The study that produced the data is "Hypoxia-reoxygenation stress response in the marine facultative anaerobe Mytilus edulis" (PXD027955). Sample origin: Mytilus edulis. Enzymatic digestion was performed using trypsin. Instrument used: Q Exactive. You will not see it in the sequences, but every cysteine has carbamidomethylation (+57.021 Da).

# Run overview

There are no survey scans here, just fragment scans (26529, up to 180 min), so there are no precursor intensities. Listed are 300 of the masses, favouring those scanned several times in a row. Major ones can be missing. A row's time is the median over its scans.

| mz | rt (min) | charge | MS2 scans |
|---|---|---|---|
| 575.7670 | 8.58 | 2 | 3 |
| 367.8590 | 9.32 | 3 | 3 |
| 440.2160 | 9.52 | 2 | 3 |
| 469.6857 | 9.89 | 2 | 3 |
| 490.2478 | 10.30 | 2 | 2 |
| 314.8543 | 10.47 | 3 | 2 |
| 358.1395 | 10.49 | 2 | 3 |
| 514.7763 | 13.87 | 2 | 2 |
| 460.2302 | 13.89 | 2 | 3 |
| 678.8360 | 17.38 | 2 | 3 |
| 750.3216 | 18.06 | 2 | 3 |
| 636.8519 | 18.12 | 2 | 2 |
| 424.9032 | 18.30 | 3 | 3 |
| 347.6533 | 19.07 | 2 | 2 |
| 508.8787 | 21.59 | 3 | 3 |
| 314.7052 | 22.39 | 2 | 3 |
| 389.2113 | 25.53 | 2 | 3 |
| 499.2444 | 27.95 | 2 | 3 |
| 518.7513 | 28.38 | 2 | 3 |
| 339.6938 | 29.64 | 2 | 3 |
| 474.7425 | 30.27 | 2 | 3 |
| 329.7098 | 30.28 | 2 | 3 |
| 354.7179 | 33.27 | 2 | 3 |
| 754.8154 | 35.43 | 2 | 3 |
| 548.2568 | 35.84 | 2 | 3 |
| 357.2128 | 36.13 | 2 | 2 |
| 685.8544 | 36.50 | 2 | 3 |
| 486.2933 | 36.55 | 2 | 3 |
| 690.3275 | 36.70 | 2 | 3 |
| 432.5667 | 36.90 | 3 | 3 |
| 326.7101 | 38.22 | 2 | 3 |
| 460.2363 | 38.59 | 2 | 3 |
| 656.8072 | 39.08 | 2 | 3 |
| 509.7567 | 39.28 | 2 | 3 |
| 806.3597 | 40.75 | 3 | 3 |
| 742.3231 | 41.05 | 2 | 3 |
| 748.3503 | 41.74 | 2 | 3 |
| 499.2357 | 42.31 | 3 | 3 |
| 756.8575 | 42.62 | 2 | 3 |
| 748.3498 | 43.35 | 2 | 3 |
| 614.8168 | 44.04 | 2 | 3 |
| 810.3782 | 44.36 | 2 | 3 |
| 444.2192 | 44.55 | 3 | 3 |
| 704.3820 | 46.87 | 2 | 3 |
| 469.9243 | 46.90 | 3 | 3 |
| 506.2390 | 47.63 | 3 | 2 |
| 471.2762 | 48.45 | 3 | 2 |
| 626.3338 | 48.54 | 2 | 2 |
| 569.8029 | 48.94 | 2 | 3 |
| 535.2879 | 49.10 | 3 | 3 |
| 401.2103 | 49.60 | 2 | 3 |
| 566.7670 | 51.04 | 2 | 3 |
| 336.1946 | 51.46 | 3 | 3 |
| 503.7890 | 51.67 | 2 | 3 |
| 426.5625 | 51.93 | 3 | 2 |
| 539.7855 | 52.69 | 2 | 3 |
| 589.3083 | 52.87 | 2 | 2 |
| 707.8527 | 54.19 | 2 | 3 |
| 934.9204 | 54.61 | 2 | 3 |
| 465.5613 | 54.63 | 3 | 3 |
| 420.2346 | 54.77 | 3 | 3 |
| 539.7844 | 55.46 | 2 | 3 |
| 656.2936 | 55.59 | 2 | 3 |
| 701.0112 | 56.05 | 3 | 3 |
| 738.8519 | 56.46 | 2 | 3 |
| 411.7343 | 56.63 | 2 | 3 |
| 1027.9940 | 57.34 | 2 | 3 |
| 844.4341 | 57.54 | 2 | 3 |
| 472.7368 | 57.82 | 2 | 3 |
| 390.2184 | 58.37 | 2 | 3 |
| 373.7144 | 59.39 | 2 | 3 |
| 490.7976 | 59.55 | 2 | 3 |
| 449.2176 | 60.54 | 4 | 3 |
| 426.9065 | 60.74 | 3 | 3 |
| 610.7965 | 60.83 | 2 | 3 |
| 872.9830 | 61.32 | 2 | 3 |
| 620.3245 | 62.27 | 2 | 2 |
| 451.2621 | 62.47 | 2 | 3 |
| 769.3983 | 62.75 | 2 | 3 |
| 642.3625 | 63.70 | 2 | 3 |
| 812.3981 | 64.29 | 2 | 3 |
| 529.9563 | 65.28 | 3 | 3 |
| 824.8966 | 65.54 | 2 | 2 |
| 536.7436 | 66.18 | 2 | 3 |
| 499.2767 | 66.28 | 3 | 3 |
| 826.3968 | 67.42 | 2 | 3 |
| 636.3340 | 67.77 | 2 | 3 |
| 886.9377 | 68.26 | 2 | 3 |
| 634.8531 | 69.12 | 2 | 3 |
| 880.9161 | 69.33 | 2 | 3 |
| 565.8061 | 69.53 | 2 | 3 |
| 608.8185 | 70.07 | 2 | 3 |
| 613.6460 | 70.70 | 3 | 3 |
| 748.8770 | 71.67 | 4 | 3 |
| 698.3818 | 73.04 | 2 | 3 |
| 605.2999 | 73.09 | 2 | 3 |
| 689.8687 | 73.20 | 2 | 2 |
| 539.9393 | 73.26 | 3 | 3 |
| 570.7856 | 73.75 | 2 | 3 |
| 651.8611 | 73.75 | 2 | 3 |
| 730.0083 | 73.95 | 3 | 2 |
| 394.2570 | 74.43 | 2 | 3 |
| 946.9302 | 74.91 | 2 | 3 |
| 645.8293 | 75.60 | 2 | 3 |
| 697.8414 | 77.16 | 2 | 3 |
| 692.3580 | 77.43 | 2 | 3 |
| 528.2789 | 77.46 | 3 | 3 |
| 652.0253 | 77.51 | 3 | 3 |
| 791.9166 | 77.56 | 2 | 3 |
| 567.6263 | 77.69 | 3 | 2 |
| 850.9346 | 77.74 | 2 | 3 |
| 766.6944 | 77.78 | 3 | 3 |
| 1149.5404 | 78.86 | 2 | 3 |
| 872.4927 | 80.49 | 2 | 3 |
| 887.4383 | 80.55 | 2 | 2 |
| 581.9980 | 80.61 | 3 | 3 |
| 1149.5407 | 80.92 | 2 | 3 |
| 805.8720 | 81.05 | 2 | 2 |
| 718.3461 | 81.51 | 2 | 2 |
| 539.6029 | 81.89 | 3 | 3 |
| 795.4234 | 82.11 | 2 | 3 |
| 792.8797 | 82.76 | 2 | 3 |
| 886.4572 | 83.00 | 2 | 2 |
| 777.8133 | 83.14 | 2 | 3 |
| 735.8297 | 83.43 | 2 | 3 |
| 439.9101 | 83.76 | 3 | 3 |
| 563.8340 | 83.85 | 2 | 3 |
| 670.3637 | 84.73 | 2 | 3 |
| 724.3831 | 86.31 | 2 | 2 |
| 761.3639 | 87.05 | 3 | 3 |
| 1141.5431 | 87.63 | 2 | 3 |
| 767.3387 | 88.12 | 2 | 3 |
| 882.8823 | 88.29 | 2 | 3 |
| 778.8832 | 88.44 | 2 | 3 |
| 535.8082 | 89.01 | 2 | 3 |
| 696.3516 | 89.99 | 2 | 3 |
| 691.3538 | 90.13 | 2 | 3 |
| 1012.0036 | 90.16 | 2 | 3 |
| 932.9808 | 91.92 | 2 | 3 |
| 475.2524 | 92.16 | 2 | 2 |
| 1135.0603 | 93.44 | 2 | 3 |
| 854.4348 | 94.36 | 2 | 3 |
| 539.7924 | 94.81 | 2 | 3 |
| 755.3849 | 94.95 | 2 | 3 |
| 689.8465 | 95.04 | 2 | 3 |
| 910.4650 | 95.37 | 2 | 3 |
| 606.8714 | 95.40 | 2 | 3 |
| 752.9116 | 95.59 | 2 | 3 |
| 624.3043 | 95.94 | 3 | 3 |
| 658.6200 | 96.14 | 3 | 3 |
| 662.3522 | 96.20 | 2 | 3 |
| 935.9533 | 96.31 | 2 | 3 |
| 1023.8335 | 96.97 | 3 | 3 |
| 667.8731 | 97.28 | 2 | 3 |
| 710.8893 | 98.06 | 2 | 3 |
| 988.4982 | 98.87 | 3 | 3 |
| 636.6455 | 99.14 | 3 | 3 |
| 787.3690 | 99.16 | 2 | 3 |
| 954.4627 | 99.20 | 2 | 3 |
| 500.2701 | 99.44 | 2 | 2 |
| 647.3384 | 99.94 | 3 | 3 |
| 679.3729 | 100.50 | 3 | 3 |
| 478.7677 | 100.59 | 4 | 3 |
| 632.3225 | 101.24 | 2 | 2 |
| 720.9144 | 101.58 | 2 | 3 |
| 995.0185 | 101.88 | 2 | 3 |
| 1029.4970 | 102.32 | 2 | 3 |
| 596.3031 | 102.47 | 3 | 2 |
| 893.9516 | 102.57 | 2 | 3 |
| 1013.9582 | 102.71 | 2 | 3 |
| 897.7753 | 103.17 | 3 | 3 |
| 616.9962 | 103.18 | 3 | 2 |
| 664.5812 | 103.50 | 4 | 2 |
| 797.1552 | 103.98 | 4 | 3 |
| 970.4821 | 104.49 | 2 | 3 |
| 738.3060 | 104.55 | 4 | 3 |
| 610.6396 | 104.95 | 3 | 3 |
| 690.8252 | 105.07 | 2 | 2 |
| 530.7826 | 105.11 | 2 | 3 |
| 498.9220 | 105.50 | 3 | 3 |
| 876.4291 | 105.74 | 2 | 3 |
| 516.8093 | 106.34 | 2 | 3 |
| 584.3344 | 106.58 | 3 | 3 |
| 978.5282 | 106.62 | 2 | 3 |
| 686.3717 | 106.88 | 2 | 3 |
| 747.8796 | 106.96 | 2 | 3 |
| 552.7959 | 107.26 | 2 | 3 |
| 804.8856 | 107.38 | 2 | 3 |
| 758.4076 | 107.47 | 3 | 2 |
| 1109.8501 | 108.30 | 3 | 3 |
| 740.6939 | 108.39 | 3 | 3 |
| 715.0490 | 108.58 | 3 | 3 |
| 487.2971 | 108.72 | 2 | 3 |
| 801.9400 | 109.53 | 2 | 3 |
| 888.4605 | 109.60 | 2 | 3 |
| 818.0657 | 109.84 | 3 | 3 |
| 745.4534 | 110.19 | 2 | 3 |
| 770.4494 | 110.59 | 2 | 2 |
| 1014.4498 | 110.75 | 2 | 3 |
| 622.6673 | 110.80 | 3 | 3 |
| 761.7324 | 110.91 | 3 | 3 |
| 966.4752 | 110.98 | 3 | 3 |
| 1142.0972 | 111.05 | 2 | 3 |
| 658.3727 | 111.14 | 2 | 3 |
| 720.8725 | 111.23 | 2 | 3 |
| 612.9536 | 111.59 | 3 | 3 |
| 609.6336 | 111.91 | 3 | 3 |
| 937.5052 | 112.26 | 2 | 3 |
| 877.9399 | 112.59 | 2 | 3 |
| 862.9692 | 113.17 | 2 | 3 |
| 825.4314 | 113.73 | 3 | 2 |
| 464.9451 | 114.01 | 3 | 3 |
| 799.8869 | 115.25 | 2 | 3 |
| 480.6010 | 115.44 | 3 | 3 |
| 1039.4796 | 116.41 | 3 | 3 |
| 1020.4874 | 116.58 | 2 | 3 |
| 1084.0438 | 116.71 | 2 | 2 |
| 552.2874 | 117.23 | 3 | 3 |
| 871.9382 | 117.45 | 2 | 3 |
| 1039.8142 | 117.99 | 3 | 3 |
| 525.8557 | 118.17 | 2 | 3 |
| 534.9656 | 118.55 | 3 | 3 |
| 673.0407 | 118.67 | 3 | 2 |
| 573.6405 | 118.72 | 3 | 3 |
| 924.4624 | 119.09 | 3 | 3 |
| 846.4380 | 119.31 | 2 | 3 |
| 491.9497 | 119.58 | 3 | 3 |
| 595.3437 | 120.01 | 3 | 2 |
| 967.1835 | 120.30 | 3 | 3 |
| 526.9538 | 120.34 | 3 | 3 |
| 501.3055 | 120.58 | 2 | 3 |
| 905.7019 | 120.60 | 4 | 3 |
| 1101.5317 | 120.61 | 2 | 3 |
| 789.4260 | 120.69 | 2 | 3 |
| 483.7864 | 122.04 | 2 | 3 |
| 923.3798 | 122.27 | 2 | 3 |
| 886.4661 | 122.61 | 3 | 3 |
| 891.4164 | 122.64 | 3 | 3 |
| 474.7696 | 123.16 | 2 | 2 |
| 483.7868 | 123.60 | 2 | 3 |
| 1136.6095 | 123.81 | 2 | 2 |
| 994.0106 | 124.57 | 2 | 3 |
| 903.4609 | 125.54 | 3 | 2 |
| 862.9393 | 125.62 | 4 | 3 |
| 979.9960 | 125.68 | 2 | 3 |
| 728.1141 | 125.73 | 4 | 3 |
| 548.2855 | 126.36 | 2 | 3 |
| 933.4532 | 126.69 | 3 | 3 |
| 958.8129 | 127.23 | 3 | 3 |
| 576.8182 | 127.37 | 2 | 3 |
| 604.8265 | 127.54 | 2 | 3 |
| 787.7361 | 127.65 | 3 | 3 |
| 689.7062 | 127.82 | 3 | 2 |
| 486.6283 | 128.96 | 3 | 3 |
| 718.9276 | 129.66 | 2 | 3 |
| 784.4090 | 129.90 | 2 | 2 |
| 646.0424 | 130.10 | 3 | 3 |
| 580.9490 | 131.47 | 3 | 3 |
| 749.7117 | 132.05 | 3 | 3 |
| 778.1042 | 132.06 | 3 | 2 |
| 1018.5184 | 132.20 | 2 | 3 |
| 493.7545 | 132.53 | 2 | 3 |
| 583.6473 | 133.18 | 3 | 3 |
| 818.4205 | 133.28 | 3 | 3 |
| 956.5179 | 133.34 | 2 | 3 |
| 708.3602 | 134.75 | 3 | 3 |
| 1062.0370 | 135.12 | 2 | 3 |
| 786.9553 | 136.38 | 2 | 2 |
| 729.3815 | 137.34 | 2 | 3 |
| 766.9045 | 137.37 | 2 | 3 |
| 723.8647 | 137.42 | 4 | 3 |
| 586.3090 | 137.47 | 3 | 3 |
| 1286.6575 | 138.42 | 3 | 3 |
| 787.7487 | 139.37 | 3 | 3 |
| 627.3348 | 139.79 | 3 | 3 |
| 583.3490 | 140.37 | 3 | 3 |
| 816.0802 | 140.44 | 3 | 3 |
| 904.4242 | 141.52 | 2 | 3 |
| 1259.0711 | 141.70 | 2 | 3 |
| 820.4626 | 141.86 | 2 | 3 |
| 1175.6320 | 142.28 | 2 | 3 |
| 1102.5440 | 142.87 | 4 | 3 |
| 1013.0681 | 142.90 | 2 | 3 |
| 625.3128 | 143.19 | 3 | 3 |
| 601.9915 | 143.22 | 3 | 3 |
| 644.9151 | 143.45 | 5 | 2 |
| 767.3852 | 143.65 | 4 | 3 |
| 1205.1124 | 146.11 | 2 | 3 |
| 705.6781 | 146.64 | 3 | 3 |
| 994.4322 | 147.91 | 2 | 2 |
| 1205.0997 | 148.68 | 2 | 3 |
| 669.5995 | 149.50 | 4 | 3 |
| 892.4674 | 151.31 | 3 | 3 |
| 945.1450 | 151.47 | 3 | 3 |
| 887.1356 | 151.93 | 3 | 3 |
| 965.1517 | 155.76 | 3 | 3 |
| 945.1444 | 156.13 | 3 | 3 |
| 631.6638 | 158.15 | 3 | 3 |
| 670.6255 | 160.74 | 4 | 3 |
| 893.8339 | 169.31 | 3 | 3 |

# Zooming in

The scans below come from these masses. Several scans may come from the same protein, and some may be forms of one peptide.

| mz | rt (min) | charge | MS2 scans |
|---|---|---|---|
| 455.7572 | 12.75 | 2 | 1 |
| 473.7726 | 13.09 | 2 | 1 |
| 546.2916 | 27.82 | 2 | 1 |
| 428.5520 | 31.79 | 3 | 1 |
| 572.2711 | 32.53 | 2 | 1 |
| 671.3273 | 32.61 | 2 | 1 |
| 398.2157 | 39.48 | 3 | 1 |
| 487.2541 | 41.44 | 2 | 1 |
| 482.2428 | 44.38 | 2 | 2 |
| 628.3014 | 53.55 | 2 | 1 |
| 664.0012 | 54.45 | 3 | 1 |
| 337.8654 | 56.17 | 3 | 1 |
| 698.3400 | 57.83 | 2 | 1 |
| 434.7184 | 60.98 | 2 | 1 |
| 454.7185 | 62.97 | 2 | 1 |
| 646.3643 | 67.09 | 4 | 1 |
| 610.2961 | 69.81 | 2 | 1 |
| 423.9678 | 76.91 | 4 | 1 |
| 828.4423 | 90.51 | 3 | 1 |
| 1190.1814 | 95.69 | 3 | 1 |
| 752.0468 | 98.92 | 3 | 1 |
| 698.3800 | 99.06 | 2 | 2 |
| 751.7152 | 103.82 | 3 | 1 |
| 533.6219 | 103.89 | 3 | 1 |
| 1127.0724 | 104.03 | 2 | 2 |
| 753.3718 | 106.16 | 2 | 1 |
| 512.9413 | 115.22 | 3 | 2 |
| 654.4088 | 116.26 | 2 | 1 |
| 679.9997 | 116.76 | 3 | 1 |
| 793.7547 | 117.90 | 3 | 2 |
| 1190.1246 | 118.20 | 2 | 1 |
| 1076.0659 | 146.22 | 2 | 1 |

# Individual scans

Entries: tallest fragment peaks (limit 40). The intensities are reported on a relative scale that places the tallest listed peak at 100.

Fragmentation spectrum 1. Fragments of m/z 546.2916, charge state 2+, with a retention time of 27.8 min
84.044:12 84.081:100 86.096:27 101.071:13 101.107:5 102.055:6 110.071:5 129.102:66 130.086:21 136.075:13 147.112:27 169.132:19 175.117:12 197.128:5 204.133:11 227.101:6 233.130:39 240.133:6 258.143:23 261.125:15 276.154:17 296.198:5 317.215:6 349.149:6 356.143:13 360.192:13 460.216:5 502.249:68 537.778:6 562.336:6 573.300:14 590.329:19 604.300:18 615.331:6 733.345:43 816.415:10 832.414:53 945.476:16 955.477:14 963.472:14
What each peak is:
ion	m/z
immonium E-H2O	84.044
immonium K-NH3	84.081
immonium L/I	86.096
immonium Q	101.071
a1	101.107
immonium E	102.055
y1-H2O	129.102
y1-NH3	130.086
immonium Y	136.075
y1	147.112
y2-H2O	258.143
y2	276.154
int GYQ	349.149
int PEE	356.143
b4-NH3	460.216
y4	502.249
parent-NH3++	537.778
a5	562.336
b5-NH3	573.300
b5	590.329
y5	615.331
b7	816.415
y8	963.472
Rank 1: KGYQIPEEK (firm)
Probable second peptide in the scan: M[Oxidation]LVETAQER (2+, m/z 546.77): y1 175.117, b2 261.125, b3 360.192, y5 604.300, y6 733.345, y7 832.414

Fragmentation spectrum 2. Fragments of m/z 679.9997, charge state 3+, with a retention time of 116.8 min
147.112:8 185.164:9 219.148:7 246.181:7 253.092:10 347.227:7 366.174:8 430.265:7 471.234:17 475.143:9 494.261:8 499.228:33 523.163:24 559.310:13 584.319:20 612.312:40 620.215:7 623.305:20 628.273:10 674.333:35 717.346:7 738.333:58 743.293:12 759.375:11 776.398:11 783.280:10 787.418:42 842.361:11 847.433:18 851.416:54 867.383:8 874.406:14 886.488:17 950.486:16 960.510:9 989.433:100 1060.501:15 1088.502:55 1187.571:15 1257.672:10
What each peak is:
ion	m/z
y1	147.112
a2	219.148
y2	246.181
int DH	253.092
y3	347.227
int DHI	366.174
y4-CH4SO	430.265
a4	471.234
y4	494.261
b4	499.228
y5-CH4SO	559.310
a5	584.319
b5	612.312
y5	623.305
y6-CH4SO	674.333
y6	738.333
b6	759.375
y7-CH4SO	787.418
y7	851.416
b7	874.406
y8-CH4SO	886.488
y8	950.486
b8	989.433
a9	1060.501
b9	1088.502
b10	1187.571
Rank 1: FVDHIFDDVVIDEM[Oxidation]TVK (firm)

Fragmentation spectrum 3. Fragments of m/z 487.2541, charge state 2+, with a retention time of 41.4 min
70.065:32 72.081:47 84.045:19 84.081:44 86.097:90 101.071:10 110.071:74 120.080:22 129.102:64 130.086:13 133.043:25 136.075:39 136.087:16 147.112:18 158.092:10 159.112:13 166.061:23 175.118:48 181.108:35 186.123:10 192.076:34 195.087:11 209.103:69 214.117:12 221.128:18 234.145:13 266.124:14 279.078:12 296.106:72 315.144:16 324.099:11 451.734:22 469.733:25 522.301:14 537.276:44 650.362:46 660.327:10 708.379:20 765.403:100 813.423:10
What each peak is:
ion	m/z
immonium L/I	86.097
immonium H	110.071
immonium Y	136.075
y1-NH3	158.092
y1	175.118
a2	181.108
int HG	195.087
b2	209.103
b3	266.124
int GWA	315.144
y7++	451.734
y4	522.301
y5	708.379
y6	765.403
Rank 1: AHGWAYIR (firm)

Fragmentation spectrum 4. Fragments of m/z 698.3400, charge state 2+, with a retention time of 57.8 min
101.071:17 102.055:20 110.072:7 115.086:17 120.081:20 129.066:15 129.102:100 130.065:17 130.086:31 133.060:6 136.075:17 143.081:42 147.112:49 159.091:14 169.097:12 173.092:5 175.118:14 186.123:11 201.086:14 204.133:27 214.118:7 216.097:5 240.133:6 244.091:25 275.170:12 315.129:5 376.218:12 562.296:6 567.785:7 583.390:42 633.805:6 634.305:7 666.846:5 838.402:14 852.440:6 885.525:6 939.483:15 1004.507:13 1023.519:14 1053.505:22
What each peak is:
ion	m/z
immonium E	102.055
a2	115.086
y1-H2O	129.102
y1-NH3	130.086
immonium Y	136.075
b2	143.081
y1	147.112
a3	186.123
b3	214.118
int AEN	315.129
y7	852.440
y8	939.483
y9	1053.505
Rank 1: AAAENSDNYSLIK (good)
Probable second peptide in the scan: GADQGKFEWTAGK (2+, m/z 697.84): b2 129.066, y2 204.133, b3 244.091, y3 275.170, y4 376.218, y5 562.296, y7 838.402, y9 1023.519

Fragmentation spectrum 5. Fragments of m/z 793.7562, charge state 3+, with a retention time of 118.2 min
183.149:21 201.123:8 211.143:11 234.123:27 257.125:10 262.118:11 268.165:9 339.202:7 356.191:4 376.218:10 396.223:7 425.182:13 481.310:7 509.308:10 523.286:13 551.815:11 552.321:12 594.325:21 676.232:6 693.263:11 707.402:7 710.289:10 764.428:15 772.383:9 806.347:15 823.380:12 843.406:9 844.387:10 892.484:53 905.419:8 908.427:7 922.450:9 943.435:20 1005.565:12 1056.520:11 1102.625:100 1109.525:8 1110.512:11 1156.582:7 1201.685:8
What each peak is:
ion	m/z
int PL-CO	183.149
int PL	211.143
a2	234.123
int GAQ	257.125
b2	262.118
int PLG	268.165
int PLGA	339.202
int VGAQ	356.191
y3	376.218
int AQVP	396.223
b3	425.182
int PLGAGI	509.308
y4	523.286
y11++	551.815
y11++ iso1	552.321
y5	594.325
b7-NH3	693.263
y6	707.402
b7	710.289
y7	764.428
b8-NH3	806.347
b8	823.380
y9	892.484
b9-NH3	905.419
b9	922.450
y10	1005.565
y11	1102.625
y12	1201.685
Rank 1: NFYGGNGIVGAQVPLGAGIAFTQK (firm)

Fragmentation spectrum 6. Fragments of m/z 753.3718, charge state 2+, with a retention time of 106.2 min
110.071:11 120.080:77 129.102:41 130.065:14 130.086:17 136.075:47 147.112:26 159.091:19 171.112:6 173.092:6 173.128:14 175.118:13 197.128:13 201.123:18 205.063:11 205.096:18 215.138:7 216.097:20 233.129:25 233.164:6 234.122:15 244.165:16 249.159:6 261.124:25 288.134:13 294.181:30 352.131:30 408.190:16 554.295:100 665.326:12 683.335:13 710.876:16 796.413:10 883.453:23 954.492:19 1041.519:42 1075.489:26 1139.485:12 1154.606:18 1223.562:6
What each peak is:
ion	m/z
immonium F	120.080
y1-H2O	129.102
y1-NH3	130.086
immonium Y	136.075
y1	147.112
int LS-CO	173.128
int LS	201.123
int GM[Oxidation]	205.063
b2	205.096
int M[Oxidation]L-CO	233.129
int M[Oxidation]L	261.124
b3-CH4SO	288.134
y2	294.181
b3	352.131
int PYF	408.190
y4	554.295
y5-H2O	665.326
y5	683.335
y6	796.413
y7	883.453
y8	954.492
y9	1041.519
y10	1154.606
Rank 1: FGM[Oxidation]LSASLEPYFK (firm)

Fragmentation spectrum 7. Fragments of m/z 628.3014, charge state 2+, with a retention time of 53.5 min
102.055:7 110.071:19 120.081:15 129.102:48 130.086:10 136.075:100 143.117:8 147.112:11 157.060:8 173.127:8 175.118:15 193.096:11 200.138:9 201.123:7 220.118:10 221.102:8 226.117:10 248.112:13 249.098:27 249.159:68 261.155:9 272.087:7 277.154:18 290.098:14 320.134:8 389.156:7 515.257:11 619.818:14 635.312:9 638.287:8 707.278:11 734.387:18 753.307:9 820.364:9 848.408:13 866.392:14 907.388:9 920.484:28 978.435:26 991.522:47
What each peak is:
ion	m/z
immonium E	102.055
y1-H2O	129.102
y1-NH3	130.086
immonium Y	136.075
y1	147.112
a2	249.159
y2	261.155
b2	277.154
y6	707.278
y7	820.364
y8	907.388
y9	978.435
Rank 1: YIASLSDDENK picked at isotope +1 (firm)

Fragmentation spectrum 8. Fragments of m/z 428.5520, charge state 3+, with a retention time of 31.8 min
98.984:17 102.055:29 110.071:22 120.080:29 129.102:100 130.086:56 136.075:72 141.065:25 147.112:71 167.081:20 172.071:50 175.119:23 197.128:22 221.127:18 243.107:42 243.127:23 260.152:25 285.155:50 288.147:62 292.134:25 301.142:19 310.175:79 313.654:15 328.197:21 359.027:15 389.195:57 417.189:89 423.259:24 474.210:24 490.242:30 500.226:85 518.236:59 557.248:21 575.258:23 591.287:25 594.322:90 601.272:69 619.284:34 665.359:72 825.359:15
What each peak is:
ion	m/z
immonium E	102.055
y1-H2O	129.102
y1-NH3	130.086
immonium Y	136.075
y1	147.112
int GN	172.071
int AGN	243.107
a2	260.152
int GNL	285.155
b2	288.147
b5-H2O++	301.142
y2	310.175
a3	389.195
b3	417.189
y3	423.259
y9-NH3++	490.242
b4-H2O	500.226
b4	518.236
a5	591.287
y5	594.322
b5-H2O	601.272
b5	619.284
y6	665.359
Rank 1: RMETTAGNLYK (firm)

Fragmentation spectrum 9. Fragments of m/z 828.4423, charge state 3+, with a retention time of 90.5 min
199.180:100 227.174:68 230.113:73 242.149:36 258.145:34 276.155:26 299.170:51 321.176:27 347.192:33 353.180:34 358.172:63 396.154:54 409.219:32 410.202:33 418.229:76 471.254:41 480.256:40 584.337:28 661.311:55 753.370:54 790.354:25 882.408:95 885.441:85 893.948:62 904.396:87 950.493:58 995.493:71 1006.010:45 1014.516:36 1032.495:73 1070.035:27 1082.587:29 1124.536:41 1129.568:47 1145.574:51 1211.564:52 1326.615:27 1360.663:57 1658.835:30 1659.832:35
What each peak is:
ion	m/z
a2	199.180
b2	227.174
int TQ	230.113
int QI	242.149
y2-H2O	258.145
y2	276.155
int IQG	299.170
y3	347.192
int TQQ	358.172
y4	418.229
int LTQQ	471.254
b5	584.337
y7	661.311
y8	790.354
y17-NH3++	885.441
y17++	893.948
y9	904.396
y18++	950.493
y19-NH3++	1006.010
y19++	1014.516
y10	1032.495
y20-NH3++	1070.035
y11	1145.574
y13	1360.663
y16	1658.835
y16 iso1	1659.832
Rank 1: LLTQQIQGLQSQLKNEGADAAEK (firm)

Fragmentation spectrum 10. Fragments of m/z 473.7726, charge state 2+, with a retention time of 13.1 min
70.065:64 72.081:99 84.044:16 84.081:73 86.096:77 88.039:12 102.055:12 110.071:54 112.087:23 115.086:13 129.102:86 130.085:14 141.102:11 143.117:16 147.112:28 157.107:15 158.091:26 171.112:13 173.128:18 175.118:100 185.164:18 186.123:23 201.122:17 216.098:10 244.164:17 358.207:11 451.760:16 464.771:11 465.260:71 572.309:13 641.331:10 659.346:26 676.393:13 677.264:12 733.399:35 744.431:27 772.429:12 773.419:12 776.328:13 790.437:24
What each peak is:
ion	m/z
immonium V	72.081
immonium L/I	86.096
immonium R-NH3	112.087
y1-H2O	157.107
y1-NH3	158.091
int TV-CO	173.128
y1	175.118
int TV	201.122
int NT	216.098
y3-NH3	358.207
parent-H2O++	464.771
parent-NH3++	465.260
b5	572.309
b6-H2O	641.331
b6	659.346
y6	676.393
a7	744.431
b7	772.429
y7-NH3	773.419
y7	790.437
Rank 1: RNTTVSLR (firm)

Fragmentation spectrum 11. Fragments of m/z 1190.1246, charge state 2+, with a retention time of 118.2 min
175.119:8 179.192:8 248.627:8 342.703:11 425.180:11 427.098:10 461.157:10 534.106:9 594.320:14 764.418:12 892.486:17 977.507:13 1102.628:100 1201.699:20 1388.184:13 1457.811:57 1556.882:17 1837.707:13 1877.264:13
Same neutral mass as scan 5, at another charge and at about the same time. Recurring here: that scan's b3, y5, y7, y9, y11 and y12.
What each peak is:
ion	m/z
b3	425.180
y5	594.320
y7	764.418
y9	892.486
y11	1102.628
y12	1201.699
y15	1457.811
y16	1556.882
Rank 1: NFYGGNGIVGAQVPLGAGIAFTQK (good)

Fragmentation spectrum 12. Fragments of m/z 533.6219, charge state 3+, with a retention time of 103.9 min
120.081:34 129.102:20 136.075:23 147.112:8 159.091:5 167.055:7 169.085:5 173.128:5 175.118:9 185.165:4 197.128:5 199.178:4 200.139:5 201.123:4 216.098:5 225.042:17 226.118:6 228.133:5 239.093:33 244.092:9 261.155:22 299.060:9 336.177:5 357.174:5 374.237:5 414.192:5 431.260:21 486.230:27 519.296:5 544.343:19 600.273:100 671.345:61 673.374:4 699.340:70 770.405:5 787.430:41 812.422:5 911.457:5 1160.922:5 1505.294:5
What each peak is:
ion	m/z
y1-H2O	129.102
y1	147.112
int IN-CO	200.139
int NE-CO	216.098
int IN	228.133
int NE	244.092
y2	261.155
int INE	357.174
y3	374.237
y4	431.260
b4	486.230
y5	544.343
b5	600.273
a6	671.345
b6	699.340
y7-NH3	770.405
y7	787.430
b7	812.422
Rank 1: DRVDNVINELGLNK (firm)

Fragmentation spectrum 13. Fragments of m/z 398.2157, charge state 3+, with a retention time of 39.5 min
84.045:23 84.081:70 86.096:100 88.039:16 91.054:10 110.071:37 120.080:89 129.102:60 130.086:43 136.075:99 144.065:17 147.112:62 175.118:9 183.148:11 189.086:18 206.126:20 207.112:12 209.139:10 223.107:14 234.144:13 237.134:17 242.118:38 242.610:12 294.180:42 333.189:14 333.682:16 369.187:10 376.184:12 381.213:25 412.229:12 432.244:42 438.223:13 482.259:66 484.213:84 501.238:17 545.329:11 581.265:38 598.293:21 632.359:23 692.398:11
What each peak is:
ion	m/z
immonium Q-NH3	84.045
immonium K-NH3	84.081
immonium L/I	86.096
immonium D	88.039
immonium F	120.080
y1-H2O	129.102
y1-NH3	130.086
y1	147.112
int TS	189.086
b4-H2O++	242.118
b4-NH3++	242.610
y2	294.180
b3-NH3	369.187
y3	381.213
y4	482.259
b4-NH3	484.213
b4	501.238
b5-NH3	581.265
b5	598.293
y6	692.398
Rank 1: QTRDPITSFK (firm)

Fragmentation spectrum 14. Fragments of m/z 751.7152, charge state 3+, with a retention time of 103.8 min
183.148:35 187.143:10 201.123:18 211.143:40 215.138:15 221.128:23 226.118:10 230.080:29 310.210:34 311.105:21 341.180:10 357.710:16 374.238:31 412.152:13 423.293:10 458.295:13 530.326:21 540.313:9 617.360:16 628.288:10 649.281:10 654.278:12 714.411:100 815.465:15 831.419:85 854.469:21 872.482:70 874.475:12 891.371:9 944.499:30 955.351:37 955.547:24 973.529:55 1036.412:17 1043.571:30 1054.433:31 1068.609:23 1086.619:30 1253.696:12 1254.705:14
What each peak is:
ion	m/z
int TL-CO	187.143
int TL	215.138
b2	311.105
int PSGV	341.180
y8++	357.710
y4	374.238
b3	412.152
y6	530.326
y7	617.360
b5	654.278
y8	714.411
y9	815.465
y10-H2O	854.469
y10	872.482
b8-CH4SO	891.371
y11	973.529
b9	1054.433
y12-H2O	1068.609
y12	1086.619
Rank 1: YM[Oxidation]TLEEGDVILTGTPSGVGGLK (firm)

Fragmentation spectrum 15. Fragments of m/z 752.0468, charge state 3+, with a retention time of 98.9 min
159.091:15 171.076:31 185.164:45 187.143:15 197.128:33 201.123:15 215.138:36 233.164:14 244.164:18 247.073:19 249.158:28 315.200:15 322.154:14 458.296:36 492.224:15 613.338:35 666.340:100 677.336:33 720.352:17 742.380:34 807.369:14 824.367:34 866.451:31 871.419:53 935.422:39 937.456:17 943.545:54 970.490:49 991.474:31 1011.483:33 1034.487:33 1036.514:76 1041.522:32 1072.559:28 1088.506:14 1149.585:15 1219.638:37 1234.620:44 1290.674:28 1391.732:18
What each peak is:
ion	m/z
immonium W	159.091
a2	185.164
y2	322.154
y5-CH4SO	613.338
y5	677.336
y6-CH4SO	742.380
y7-CH4SO	871.419
y7	935.422
y8-CH4SO	970.490
y8	1034.487
b9	1036.514
y9-CH4SO	1041.522
y9-NH3	1088.506
Rank 1: VIELSHWGNIAVEENIQM[Oxidation]R (good)

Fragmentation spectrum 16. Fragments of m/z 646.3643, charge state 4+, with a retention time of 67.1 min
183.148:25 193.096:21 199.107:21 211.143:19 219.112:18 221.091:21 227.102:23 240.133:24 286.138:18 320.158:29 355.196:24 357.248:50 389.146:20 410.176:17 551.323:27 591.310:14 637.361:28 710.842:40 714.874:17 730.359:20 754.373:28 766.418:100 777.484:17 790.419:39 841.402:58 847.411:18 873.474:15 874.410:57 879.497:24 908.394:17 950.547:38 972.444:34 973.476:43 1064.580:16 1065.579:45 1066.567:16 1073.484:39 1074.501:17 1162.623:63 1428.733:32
What each peak is:
ion	m/z
int PEK	355.196
y3	357.248
int SQGH	410.176
b5	551.323
y13++	714.874
y7	766.418
b7	777.484
y8	879.497
y19++	1064.580
y13	1428.733
Rank 1: VPEKPIIFTKPTTSYLSQGHPIK picked at isotope +1 (good)

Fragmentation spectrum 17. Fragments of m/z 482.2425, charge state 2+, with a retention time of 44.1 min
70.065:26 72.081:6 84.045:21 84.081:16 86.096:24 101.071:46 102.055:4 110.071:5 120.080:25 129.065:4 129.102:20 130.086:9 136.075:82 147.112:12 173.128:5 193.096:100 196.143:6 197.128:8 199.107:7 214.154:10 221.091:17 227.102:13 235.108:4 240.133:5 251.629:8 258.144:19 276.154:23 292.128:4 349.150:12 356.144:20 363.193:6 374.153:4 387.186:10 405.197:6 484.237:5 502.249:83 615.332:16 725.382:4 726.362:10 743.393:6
Against scan 1, this peptide measures about 128.10 Da lighter. Recurring here: scan 1's y1, y2, y4 and y5.
What each peak is:
ion	m/z
immonium P	70.065
immonium E-H2O	84.045
immonium K-NH3	84.081
immonium L/I	86.096
immonium Q	101.071
immonium E	102.055
y1-H2O	129.102
y1-NH3	130.086
immonium Y	136.075
y1	147.112
a2	193.096
int PE-CO	199.107
b2	221.091
int PE	227.102
y4++	251.629
y2-H2O	258.144
y2	276.154
int YQ	292.128
b3	349.150
int PEE	356.144
y6-H2O++	363.193
y3-H2O	387.186
y3	405.197
y4-H2O	484.237
y4	502.249
y5	615.332
y6-H2O	725.382
y6-NH3	726.362
y6	743.393
Rank 1: GYQIPEEK (firm)

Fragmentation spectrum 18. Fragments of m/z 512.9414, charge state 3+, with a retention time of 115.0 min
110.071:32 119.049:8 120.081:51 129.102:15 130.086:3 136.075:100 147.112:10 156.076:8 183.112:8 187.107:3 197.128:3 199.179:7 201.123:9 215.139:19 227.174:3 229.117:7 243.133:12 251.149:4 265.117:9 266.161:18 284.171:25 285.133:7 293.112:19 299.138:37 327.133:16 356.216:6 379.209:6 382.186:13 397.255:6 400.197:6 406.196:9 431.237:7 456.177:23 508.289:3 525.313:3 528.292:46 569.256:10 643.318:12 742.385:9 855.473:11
What each peak is:
ion	m/z
immonium H	110.071
immonium F	120.081
y1-H2O	129.102
y1-NH3	130.086
immonium Y	136.075
y1	147.112
int II-CO	199.179
int EI-CO	215.139
int II	227.174
int EI	243.133
int YE-CO	265.117
y2-H2O	266.161
y2	284.171
int FH	285.133
int YE	293.112
a2	299.138
b2	327.133
int EII	356.216
int PFH	382.186
int YEI	406.196
y3	431.237
b3	456.177
y4	528.292
b4	569.256
y5	643.318
y6	742.385
y7	855.473
Rank 1: YYEIILVDPFHK (firm)

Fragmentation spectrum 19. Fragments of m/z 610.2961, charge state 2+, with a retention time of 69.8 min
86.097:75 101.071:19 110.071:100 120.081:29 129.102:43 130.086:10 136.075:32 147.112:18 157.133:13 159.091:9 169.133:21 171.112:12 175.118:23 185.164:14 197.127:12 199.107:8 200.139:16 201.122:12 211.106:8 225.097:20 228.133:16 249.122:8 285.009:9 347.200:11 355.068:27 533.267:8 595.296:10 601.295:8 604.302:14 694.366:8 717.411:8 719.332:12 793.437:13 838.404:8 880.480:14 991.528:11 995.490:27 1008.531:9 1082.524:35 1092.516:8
What each peak is:
ion	m/z
immonium H	110.071
immonium F	120.081
immonium W	159.091
y1	175.118
b2	225.097
y4	595.296
parent-H2O++	601.295
y5	694.366
y6	793.437
y8	995.490
y9	1082.524
Rank 1: HSSDVVWSFR (firm)

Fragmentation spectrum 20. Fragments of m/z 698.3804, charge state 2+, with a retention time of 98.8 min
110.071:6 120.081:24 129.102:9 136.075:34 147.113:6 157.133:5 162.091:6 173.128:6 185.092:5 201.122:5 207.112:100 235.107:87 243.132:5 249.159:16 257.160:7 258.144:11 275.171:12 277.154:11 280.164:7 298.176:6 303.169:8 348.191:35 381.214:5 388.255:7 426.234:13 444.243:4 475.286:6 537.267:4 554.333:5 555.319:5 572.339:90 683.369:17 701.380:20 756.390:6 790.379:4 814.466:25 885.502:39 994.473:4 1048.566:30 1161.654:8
What each peak is:
ion	m/z
immonium F	120.081
y1-H2O	129.102
immonium Y	136.075
y1	147.113
int SL-CO	173.128
int PS	185.092
int SL	201.122
a2	207.112
b2	235.107
int IE	243.132
int LY-CO	249.159
y2-H2O	257.160
y2-NH3	258.144
y2	275.171
int LY	277.154
int PSL-H2O	280.164
int PSL	298.176
b3	348.191
y3	388.255
int PSLQ	426.234
y4	475.286
y5-H2O	554.333
y5	572.339
y6-H2O	683.369
y6	701.380
y7	814.466
y8	885.502
y9	1048.566
y10	1161.654
Rank 1: SFLYAIEPSLQK (firm)

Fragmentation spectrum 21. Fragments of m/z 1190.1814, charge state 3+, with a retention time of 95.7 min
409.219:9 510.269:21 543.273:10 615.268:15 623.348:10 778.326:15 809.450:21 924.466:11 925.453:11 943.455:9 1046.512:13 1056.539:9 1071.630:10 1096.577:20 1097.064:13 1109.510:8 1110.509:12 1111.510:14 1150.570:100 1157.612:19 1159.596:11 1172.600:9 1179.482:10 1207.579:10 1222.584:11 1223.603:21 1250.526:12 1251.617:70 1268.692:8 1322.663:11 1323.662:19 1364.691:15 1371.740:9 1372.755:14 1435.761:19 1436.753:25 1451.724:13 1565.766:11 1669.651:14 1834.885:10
What each peak is:
ion	m/z
y3	409.219
y4	510.269
b5	615.268
y5	623.348
b6	778.326
y7	809.450
y8	924.466
y10	1150.570
b10	1179.482
b11	1250.526
y11	1251.617
y12	1364.691
y13	1451.724
y14	1565.766
b14	1669.651
Rank 1: GFCHLYSGQEACCVGM[Oxidation]ENSITPEDSVITAYR picked at isotope +1 (firm)

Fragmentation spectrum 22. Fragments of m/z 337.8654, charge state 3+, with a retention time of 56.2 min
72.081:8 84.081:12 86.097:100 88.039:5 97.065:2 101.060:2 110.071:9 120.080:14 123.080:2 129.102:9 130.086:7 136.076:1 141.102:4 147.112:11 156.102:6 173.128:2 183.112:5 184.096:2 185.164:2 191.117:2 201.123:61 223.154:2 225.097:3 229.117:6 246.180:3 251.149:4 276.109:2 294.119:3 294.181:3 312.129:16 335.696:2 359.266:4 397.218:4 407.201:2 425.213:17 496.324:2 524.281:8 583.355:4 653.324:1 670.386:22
What each peak is:
ion	m/z
immonium V	72.081
immonium K-NH3	84.081
immonium L/I	86.097
immonium D	88.039
immonium H	110.071
y1-H2O	129.102
y1-NH3	130.086
y1	147.112
a2	201.123
int HL-CO	223.154
int SH	225.097
b2	229.117
y2	246.180
int HL	251.149
int SSH-H2O	294.119
int SSH	312.129
y6++	335.696
y3	359.266
int ISSH	425.213
y4	496.324
y5	583.355
b6	653.324
y6	670.386
Rank 1: IDISSHLVK (firm)

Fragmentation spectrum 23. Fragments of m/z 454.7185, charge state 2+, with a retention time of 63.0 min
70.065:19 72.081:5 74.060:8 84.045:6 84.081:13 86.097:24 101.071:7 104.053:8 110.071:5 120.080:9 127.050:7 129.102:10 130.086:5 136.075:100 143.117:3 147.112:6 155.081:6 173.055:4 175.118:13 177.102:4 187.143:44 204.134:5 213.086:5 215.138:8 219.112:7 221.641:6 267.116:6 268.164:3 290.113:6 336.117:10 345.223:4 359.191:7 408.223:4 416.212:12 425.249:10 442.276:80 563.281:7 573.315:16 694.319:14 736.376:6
What each peak is:
ion	m/z
immonium P	70.065
immonium L/I	86.097
immonium M	104.053
immonium Y	136.075
int PG	155.081
b2	173.055
y1	175.118
y4++	221.641
int PGL	268.164
b3	336.117
y3	345.223
y4-NH3	425.249
y4	442.276
y5	573.315
y6	736.376
Rank 1: GDYMPGLR (firm)

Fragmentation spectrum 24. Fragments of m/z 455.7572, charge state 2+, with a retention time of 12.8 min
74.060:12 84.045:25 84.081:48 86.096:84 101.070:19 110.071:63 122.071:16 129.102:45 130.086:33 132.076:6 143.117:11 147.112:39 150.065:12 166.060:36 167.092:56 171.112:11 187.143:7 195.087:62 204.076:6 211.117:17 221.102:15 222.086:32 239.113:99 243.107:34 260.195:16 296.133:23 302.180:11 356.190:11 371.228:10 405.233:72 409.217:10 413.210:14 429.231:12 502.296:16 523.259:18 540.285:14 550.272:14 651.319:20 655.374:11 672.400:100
What each peak is:
ion	m/z
a1	74.060
immonium Q-NH3	84.045
immonium K-NH3	84.081
immonium L/I	86.096
immonium Q	101.070
immonium H	110.071
y1-H2O	129.102
y1-NH3	130.086
int GI-CO	143.117
y1	147.112
int HG-CO	167.092
int GI	171.112
int HG	195.087
a2	211.117
b2-H2O	221.102
b2	239.113
int NQ	243.107
y2	260.195
b3	296.133
int INQ	356.190
y3-NH3	371.228
y7++	405.233
b4	409.217
int GINQ	413.210
y4	502.296
b5	523.259
b6	651.319
y6-NH3	655.374
y6	672.400
Rank 1: THGINQLK (firm)

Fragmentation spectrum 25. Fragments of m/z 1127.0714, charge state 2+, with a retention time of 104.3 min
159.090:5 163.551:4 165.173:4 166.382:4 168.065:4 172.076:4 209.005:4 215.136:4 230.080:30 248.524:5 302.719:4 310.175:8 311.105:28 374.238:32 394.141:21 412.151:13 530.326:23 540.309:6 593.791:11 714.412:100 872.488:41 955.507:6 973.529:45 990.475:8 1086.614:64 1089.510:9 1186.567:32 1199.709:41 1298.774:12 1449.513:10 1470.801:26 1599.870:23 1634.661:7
The same neutral mass as scan 14, at another charge and at about the same time. Shared peaks include that scan's b2, b3, y4, y6, y8, y10, y11 and y12.
What each peak is:
ion	m/z
b2	311.105
y4	374.238
b3-H2O	394.141
b3	412.151
y6	530.326
y8	714.412
y10	872.488
y11-H2O	955.507
y11	973.529
y12	1086.614
y13	1199.709
y14	1298.774
y16	1470.801
y17	1599.870
Rank 1: YM[Oxidation]TLEEGDVILTGTPSGVGGLK (firm)

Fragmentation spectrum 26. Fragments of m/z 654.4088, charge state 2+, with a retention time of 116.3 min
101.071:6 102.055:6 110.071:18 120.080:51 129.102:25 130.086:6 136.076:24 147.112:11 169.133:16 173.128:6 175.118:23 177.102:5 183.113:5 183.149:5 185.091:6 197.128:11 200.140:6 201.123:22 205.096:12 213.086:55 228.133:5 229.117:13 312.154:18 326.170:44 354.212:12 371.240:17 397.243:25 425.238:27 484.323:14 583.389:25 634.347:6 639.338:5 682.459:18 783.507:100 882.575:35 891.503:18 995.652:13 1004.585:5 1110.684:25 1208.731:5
What each peak is: nothing assigned
Rank 1: unidentified

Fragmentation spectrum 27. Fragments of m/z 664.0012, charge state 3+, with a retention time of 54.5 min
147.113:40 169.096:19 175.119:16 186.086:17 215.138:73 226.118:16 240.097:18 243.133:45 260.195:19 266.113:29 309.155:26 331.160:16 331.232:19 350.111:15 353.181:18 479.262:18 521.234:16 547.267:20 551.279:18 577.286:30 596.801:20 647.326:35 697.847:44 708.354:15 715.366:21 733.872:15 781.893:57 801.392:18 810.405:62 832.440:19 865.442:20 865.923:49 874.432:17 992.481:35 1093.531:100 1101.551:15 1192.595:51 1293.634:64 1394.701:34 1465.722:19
What each peak is:
ion	m/z
y1	147.113
int PA	169.096
int QG	186.086
a2	215.138
int GPA	226.118
b2	243.133
y2	260.195
y3	331.232
b3-H2O	353.181
y9++	547.267
y10++	596.801
y11++	647.326
y12++	697.847
b13++	708.354
y14++	781.893
y15-H2O++	801.392
y15++	810.405
y7	832.440
y16-NH3++	865.923
y16++	874.432
y8	992.481
y9	1093.531
y10	1192.595
y11	1293.634
y12	1394.701
y13	1465.722
Rank 1: LEQGPATTVTCTREDALK (firm)

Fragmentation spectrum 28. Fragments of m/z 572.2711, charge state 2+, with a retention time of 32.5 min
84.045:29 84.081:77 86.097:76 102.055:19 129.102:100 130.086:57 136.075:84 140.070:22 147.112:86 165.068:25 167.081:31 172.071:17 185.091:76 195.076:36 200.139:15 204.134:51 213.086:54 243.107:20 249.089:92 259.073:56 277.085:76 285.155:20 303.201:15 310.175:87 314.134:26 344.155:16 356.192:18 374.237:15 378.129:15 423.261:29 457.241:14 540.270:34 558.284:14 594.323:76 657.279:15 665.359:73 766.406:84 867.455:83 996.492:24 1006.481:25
Relative to scan 8, the neutral mass is about 140.11 Da lighter. The peaks in common include scan 8's y1, y2, y3, y5 and y6. Shifted by that mass: that scan's b3 to 277.085 (b2 here), b4 to 378.129 (b3 here).
What each peak is:
ion	m/z
immonium E-H2O	84.045
immonium K-NH3	84.081
immonium L/I	86.097
immonium E	102.055
y1-H2O	129.102
y1-NH3	130.086
immonium Y	136.075
y1	147.112
int GN	172.071
b2-CH4SO	213.086
int AGN	243.107
a2	249.089
b2-H2O	259.073
b2	277.085
int GNL	285.155
y2	310.175
b3-CH4SO	314.134
int TAGN	344.155
int AGNL	356.192
b3	378.129
y3	423.261
parent-CH4SO++	540.270
y5	594.323
b7-CH4SO	657.279
y6	665.359
y7	766.406
y8	867.455
y9	996.492
Rank 1: M[Oxidation]ETTAGNLYK (firm)

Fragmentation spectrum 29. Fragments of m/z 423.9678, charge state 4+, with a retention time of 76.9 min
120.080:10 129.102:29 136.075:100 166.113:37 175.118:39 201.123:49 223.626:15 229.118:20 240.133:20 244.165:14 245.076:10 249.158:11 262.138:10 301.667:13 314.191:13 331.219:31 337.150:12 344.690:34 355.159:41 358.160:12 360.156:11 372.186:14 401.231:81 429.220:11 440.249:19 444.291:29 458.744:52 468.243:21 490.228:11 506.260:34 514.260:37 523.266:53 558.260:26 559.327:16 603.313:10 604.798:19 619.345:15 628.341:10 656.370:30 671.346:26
What each peak is:
ion	m/z
b2-H2O++	120.080
immonium Y	136.075
y2++	166.113
y1	175.118
int DI-CO	201.123
y3++	223.626
int DI	229.118
b2-NH3	240.133
int ED	245.076
y2-NH3	314.191
y2	331.219
y5++	344.690
b3-NH3	355.159
int EDI	358.160
b3	372.186
y6++	401.231
y3-NH3	429.220
y7++	458.744
b4-NH3	468.243
y8-H2O++	514.260
y8++	523.266
y4-NH3	558.260
y9++	604.798
y5-NH3	671.346
Rank 1: QKDIYEDILEDRR (firm)

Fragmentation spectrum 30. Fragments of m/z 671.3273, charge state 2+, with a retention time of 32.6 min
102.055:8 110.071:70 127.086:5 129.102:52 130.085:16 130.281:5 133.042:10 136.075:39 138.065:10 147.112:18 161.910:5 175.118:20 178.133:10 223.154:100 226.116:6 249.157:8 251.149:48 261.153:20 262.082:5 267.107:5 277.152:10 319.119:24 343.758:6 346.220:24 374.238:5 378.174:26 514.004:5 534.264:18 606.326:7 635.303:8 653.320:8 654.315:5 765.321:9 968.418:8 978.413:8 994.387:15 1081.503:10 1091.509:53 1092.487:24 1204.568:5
What each peak is:
ion	m/z
immonium H	110.071
y1-H2O	129.102
y1-NH3	130.085
immonium C(cam)	133.042
y1	147.112
a2	223.154
b2	251.149
y2	261.153
b3-H2O	346.220
y3	374.238
y4	534.264
b5	606.326
b8	968.418
y8	978.413
b9	1081.503
y9	1091.509
Rank 1: HILNQSDCINK (good)

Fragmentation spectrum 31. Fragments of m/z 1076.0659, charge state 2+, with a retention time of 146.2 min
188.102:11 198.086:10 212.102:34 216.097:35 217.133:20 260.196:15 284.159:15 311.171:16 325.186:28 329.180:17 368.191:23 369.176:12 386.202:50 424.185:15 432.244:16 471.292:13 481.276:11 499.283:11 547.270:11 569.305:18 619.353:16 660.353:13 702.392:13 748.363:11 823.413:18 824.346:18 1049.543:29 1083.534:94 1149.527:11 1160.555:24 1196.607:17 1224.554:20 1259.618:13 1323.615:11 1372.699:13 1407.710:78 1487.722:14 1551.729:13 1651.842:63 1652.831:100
What each peak is: nothing assigned
Rank 1: not identified

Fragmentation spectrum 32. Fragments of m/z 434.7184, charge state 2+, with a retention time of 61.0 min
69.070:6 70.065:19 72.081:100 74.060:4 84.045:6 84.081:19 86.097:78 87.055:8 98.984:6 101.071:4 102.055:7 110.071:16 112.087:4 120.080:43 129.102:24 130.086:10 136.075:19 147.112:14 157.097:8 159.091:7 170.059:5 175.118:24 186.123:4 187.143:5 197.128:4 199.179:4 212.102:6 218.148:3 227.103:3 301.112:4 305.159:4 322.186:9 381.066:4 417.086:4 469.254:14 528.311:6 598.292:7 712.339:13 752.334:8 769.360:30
What each peak is:
ion	m/z
immonium V	72.081
immonium E-H2O	84.045
immonium N	87.055
immonium E	102.055
immonium R-NH3	112.087
immonium F	120.080
a2	129.102
b2	157.097
y1	175.118
int GNE	301.112
y2-NH3	305.159
y2	322.186
y3	469.254
y4	598.292
y5	712.339
y6-NH3	752.334
y6	769.360
Rank 1: VGNEFFR (firm)

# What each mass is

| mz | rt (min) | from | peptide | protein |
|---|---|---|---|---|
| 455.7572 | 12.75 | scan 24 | THGINQLK | Ribosomal protein L15 (A0A8S3VI04) |
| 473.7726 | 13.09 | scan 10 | RNTTVSLR | Ribosomal protein L15 (A0A8S3VI04) |
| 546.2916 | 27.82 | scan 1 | KGYQIPEEK | Oxaloacetate tautomerase FAHD1, mitochondrial (A0A8S3T1B3) |
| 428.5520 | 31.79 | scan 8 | RMETTAGNLYK | Pyruvate dehydrogenase E1 component subunit alpha (A0A8S3THU1) |
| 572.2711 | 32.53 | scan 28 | M[Oxidation]ETTAGNLYK | Pyruvate dehydrogenase E1 component subunit alpha (A0A8S3THU1) |
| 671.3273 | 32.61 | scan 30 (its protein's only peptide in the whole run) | HILNQSDCINK | Large ribosomal subunit protein mL62 (A0A8S3UAD4) (rests on one peptide) |
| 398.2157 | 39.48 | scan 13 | QTRDPITSFK | Pyruvate dehydrogenase E1 component subunit alpha (A0A8S3THU1) |
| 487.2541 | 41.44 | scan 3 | AHGWAYIR | Pyruvate dehydrogenase E1 component subunit alpha (A0A8S3THU1) |
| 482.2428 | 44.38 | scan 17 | GYQIPEEK | Oxaloacetate tautomerase FAHD1, mitochondrial (A0A8S3T1B3) |
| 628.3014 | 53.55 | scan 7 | YIASLSDDENK picked at isotope +1 | GNPAT (A0A8S3Q2U0) |
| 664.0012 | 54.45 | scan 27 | LEQGPATTVTCTREDALK | Pyruvate dehydrogenase E1 component subunit alpha (A0A8S3THU1) |
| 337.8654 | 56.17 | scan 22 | IDISSHLVK | Dolichyl-diphosphooligosaccharide--protein glycosyltransferase subunit 1 (A0A8S3R481) |
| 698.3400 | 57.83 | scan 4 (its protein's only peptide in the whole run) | AAAENSDNYSLIK | Ig-like domain-containing protein (A0A8S3VIC8) (rests on one peptide) |
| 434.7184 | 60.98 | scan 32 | VGNEFFR | ABCG2 (A0A8S3SMD3) |
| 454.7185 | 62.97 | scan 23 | GDYMPGLR | Pyruvate dehydrogenase E1 component subunit alpha (A0A8S3THU1) |
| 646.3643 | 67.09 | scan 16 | VPEKPIIFTKPTTSYLSQGHPIK picked at isotope +1 | Oxaloacetate tautomerase FAHD1, mitochondrial (A0A8S3T1B3) |
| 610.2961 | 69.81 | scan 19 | HSSDVVWSFR | GNPAT (A0A8S3Q2U0) |
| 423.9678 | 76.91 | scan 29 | QKDIYEDILEDRR | GNPAT (A0A8S3Q2U0) |
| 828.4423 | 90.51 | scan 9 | LLTQQIQGLQSQLKNEGADAAEK | a variant or close relative of Dolichyl-diphosphooligosaccharide--protein glycosyltransferase subunit 1 (A0A8S3R481) |
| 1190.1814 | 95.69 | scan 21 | GFCHLYSGQEACCVGM[Oxidation]ENSITPEDSVITAYR picked at isotope +1 | Pyruvate dehydrogenase E1 component subunit alpha (A0A8S3THU1) |
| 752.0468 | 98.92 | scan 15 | VIELSHWGNIAVEENIQM[Oxidation]R | Dolichyl-diphosphooligosaccharide--protein glycosyltransferase subunit 1 (A0A8S3R481) |
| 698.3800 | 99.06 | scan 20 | SFLYAIEPSLQK | Dolichyl-diphosphooligosaccharide--protein glycosyltransferase subunit 1 (A0A8S3R481) |
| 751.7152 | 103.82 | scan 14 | YM[Oxidation]TLEEGDVILTGTPSGVGGLK | Oxaloacetate tautomerase FAHD1, mitochondrial (A0A8S3T1B3) |
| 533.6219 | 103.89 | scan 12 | DRVDNVINELGLNK | ABCG2 (A0A8S3SMD3) |
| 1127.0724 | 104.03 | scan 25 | YM[Oxidation]TLEEGDVILTGTPSGVGGLK | Oxaloacetate tautomerase FAHD1, mitochondrial (A0A8S3T1B3) |
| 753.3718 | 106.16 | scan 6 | FGM[Oxidation]LSASLEPYFK | GNPAT (A0A8S3Q2U0) |
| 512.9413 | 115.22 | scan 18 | YYEIILVDPFHK | Ribosomal protein L15 (A0A8S3VI04) |
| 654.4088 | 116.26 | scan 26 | unlabelled | - |
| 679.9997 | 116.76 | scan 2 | FVDHIFDDVVIDEM[Oxidation]TVK | Dolichyl-diphosphooligosaccharide--protein glycosyltransferase subunit 1 (A0A8S3R481) |
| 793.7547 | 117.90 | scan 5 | NFYGGNGIVGAQVPLGAGIAFTQK | Pyruvate dehydrogenase E1 component subunit alpha (A0A8S3THU1) |
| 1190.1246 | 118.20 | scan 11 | NFYGGNGIVGAQVPLGAGIAFTQK | Pyruvate dehydrogenase E1 component subunit alpha (A0A8S3THU1) |
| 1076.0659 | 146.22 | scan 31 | unlabelled | - |

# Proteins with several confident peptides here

- Scans 1, 14, 16, 17 and 25: 4 peptides of Oxaloacetate tautomerase FAHD1, mitochondrial (MEDL_37561, A0A8S3T1B3). These scans cover residues 34-56, 77-85 and 175-196 of its 218 residues.
- Scans 2, 9, 15, 20 and 22: 5 peptides of Dolichyl-diphosphooligosaccharide--protein glycosyltransferase subunit 1 (MEDL_18296, A0A8S3R481) or of its close relatives.
- Scans 3, 5, 8, 11, 13, 21, 23, 27 and 28: 8 peptides of Pyruvate dehydrogenase E1 component subunit alpha (MEDL_43508, A0A8S3THU1). These scans cover residues 41-58, 68-78, 84-122, 154-177, 241-248 and 306-315 of its 384 residues.
- Scans 6, 7, 19 and 29: 4 peptides of GNPAT (MEDL_4526, A0A8S3Q2U0). These scans cover residues 22-44, 248-260 and 344-354 of its 583 residues.
- Scans 10, 18 and 24: 3 peptides of Ribosomal protein L15 (MEDL_68609, A0A8S3VI04). These scans cover residues 52-59, 95-106 and 160-167 of its 170 residues.
- Scans 12 and 32: 2 peptides of ABCG2 (MEDL_34589, A0A8S3SMD3). These scans cover residues 157-170 and 176-182 of its 643 residues.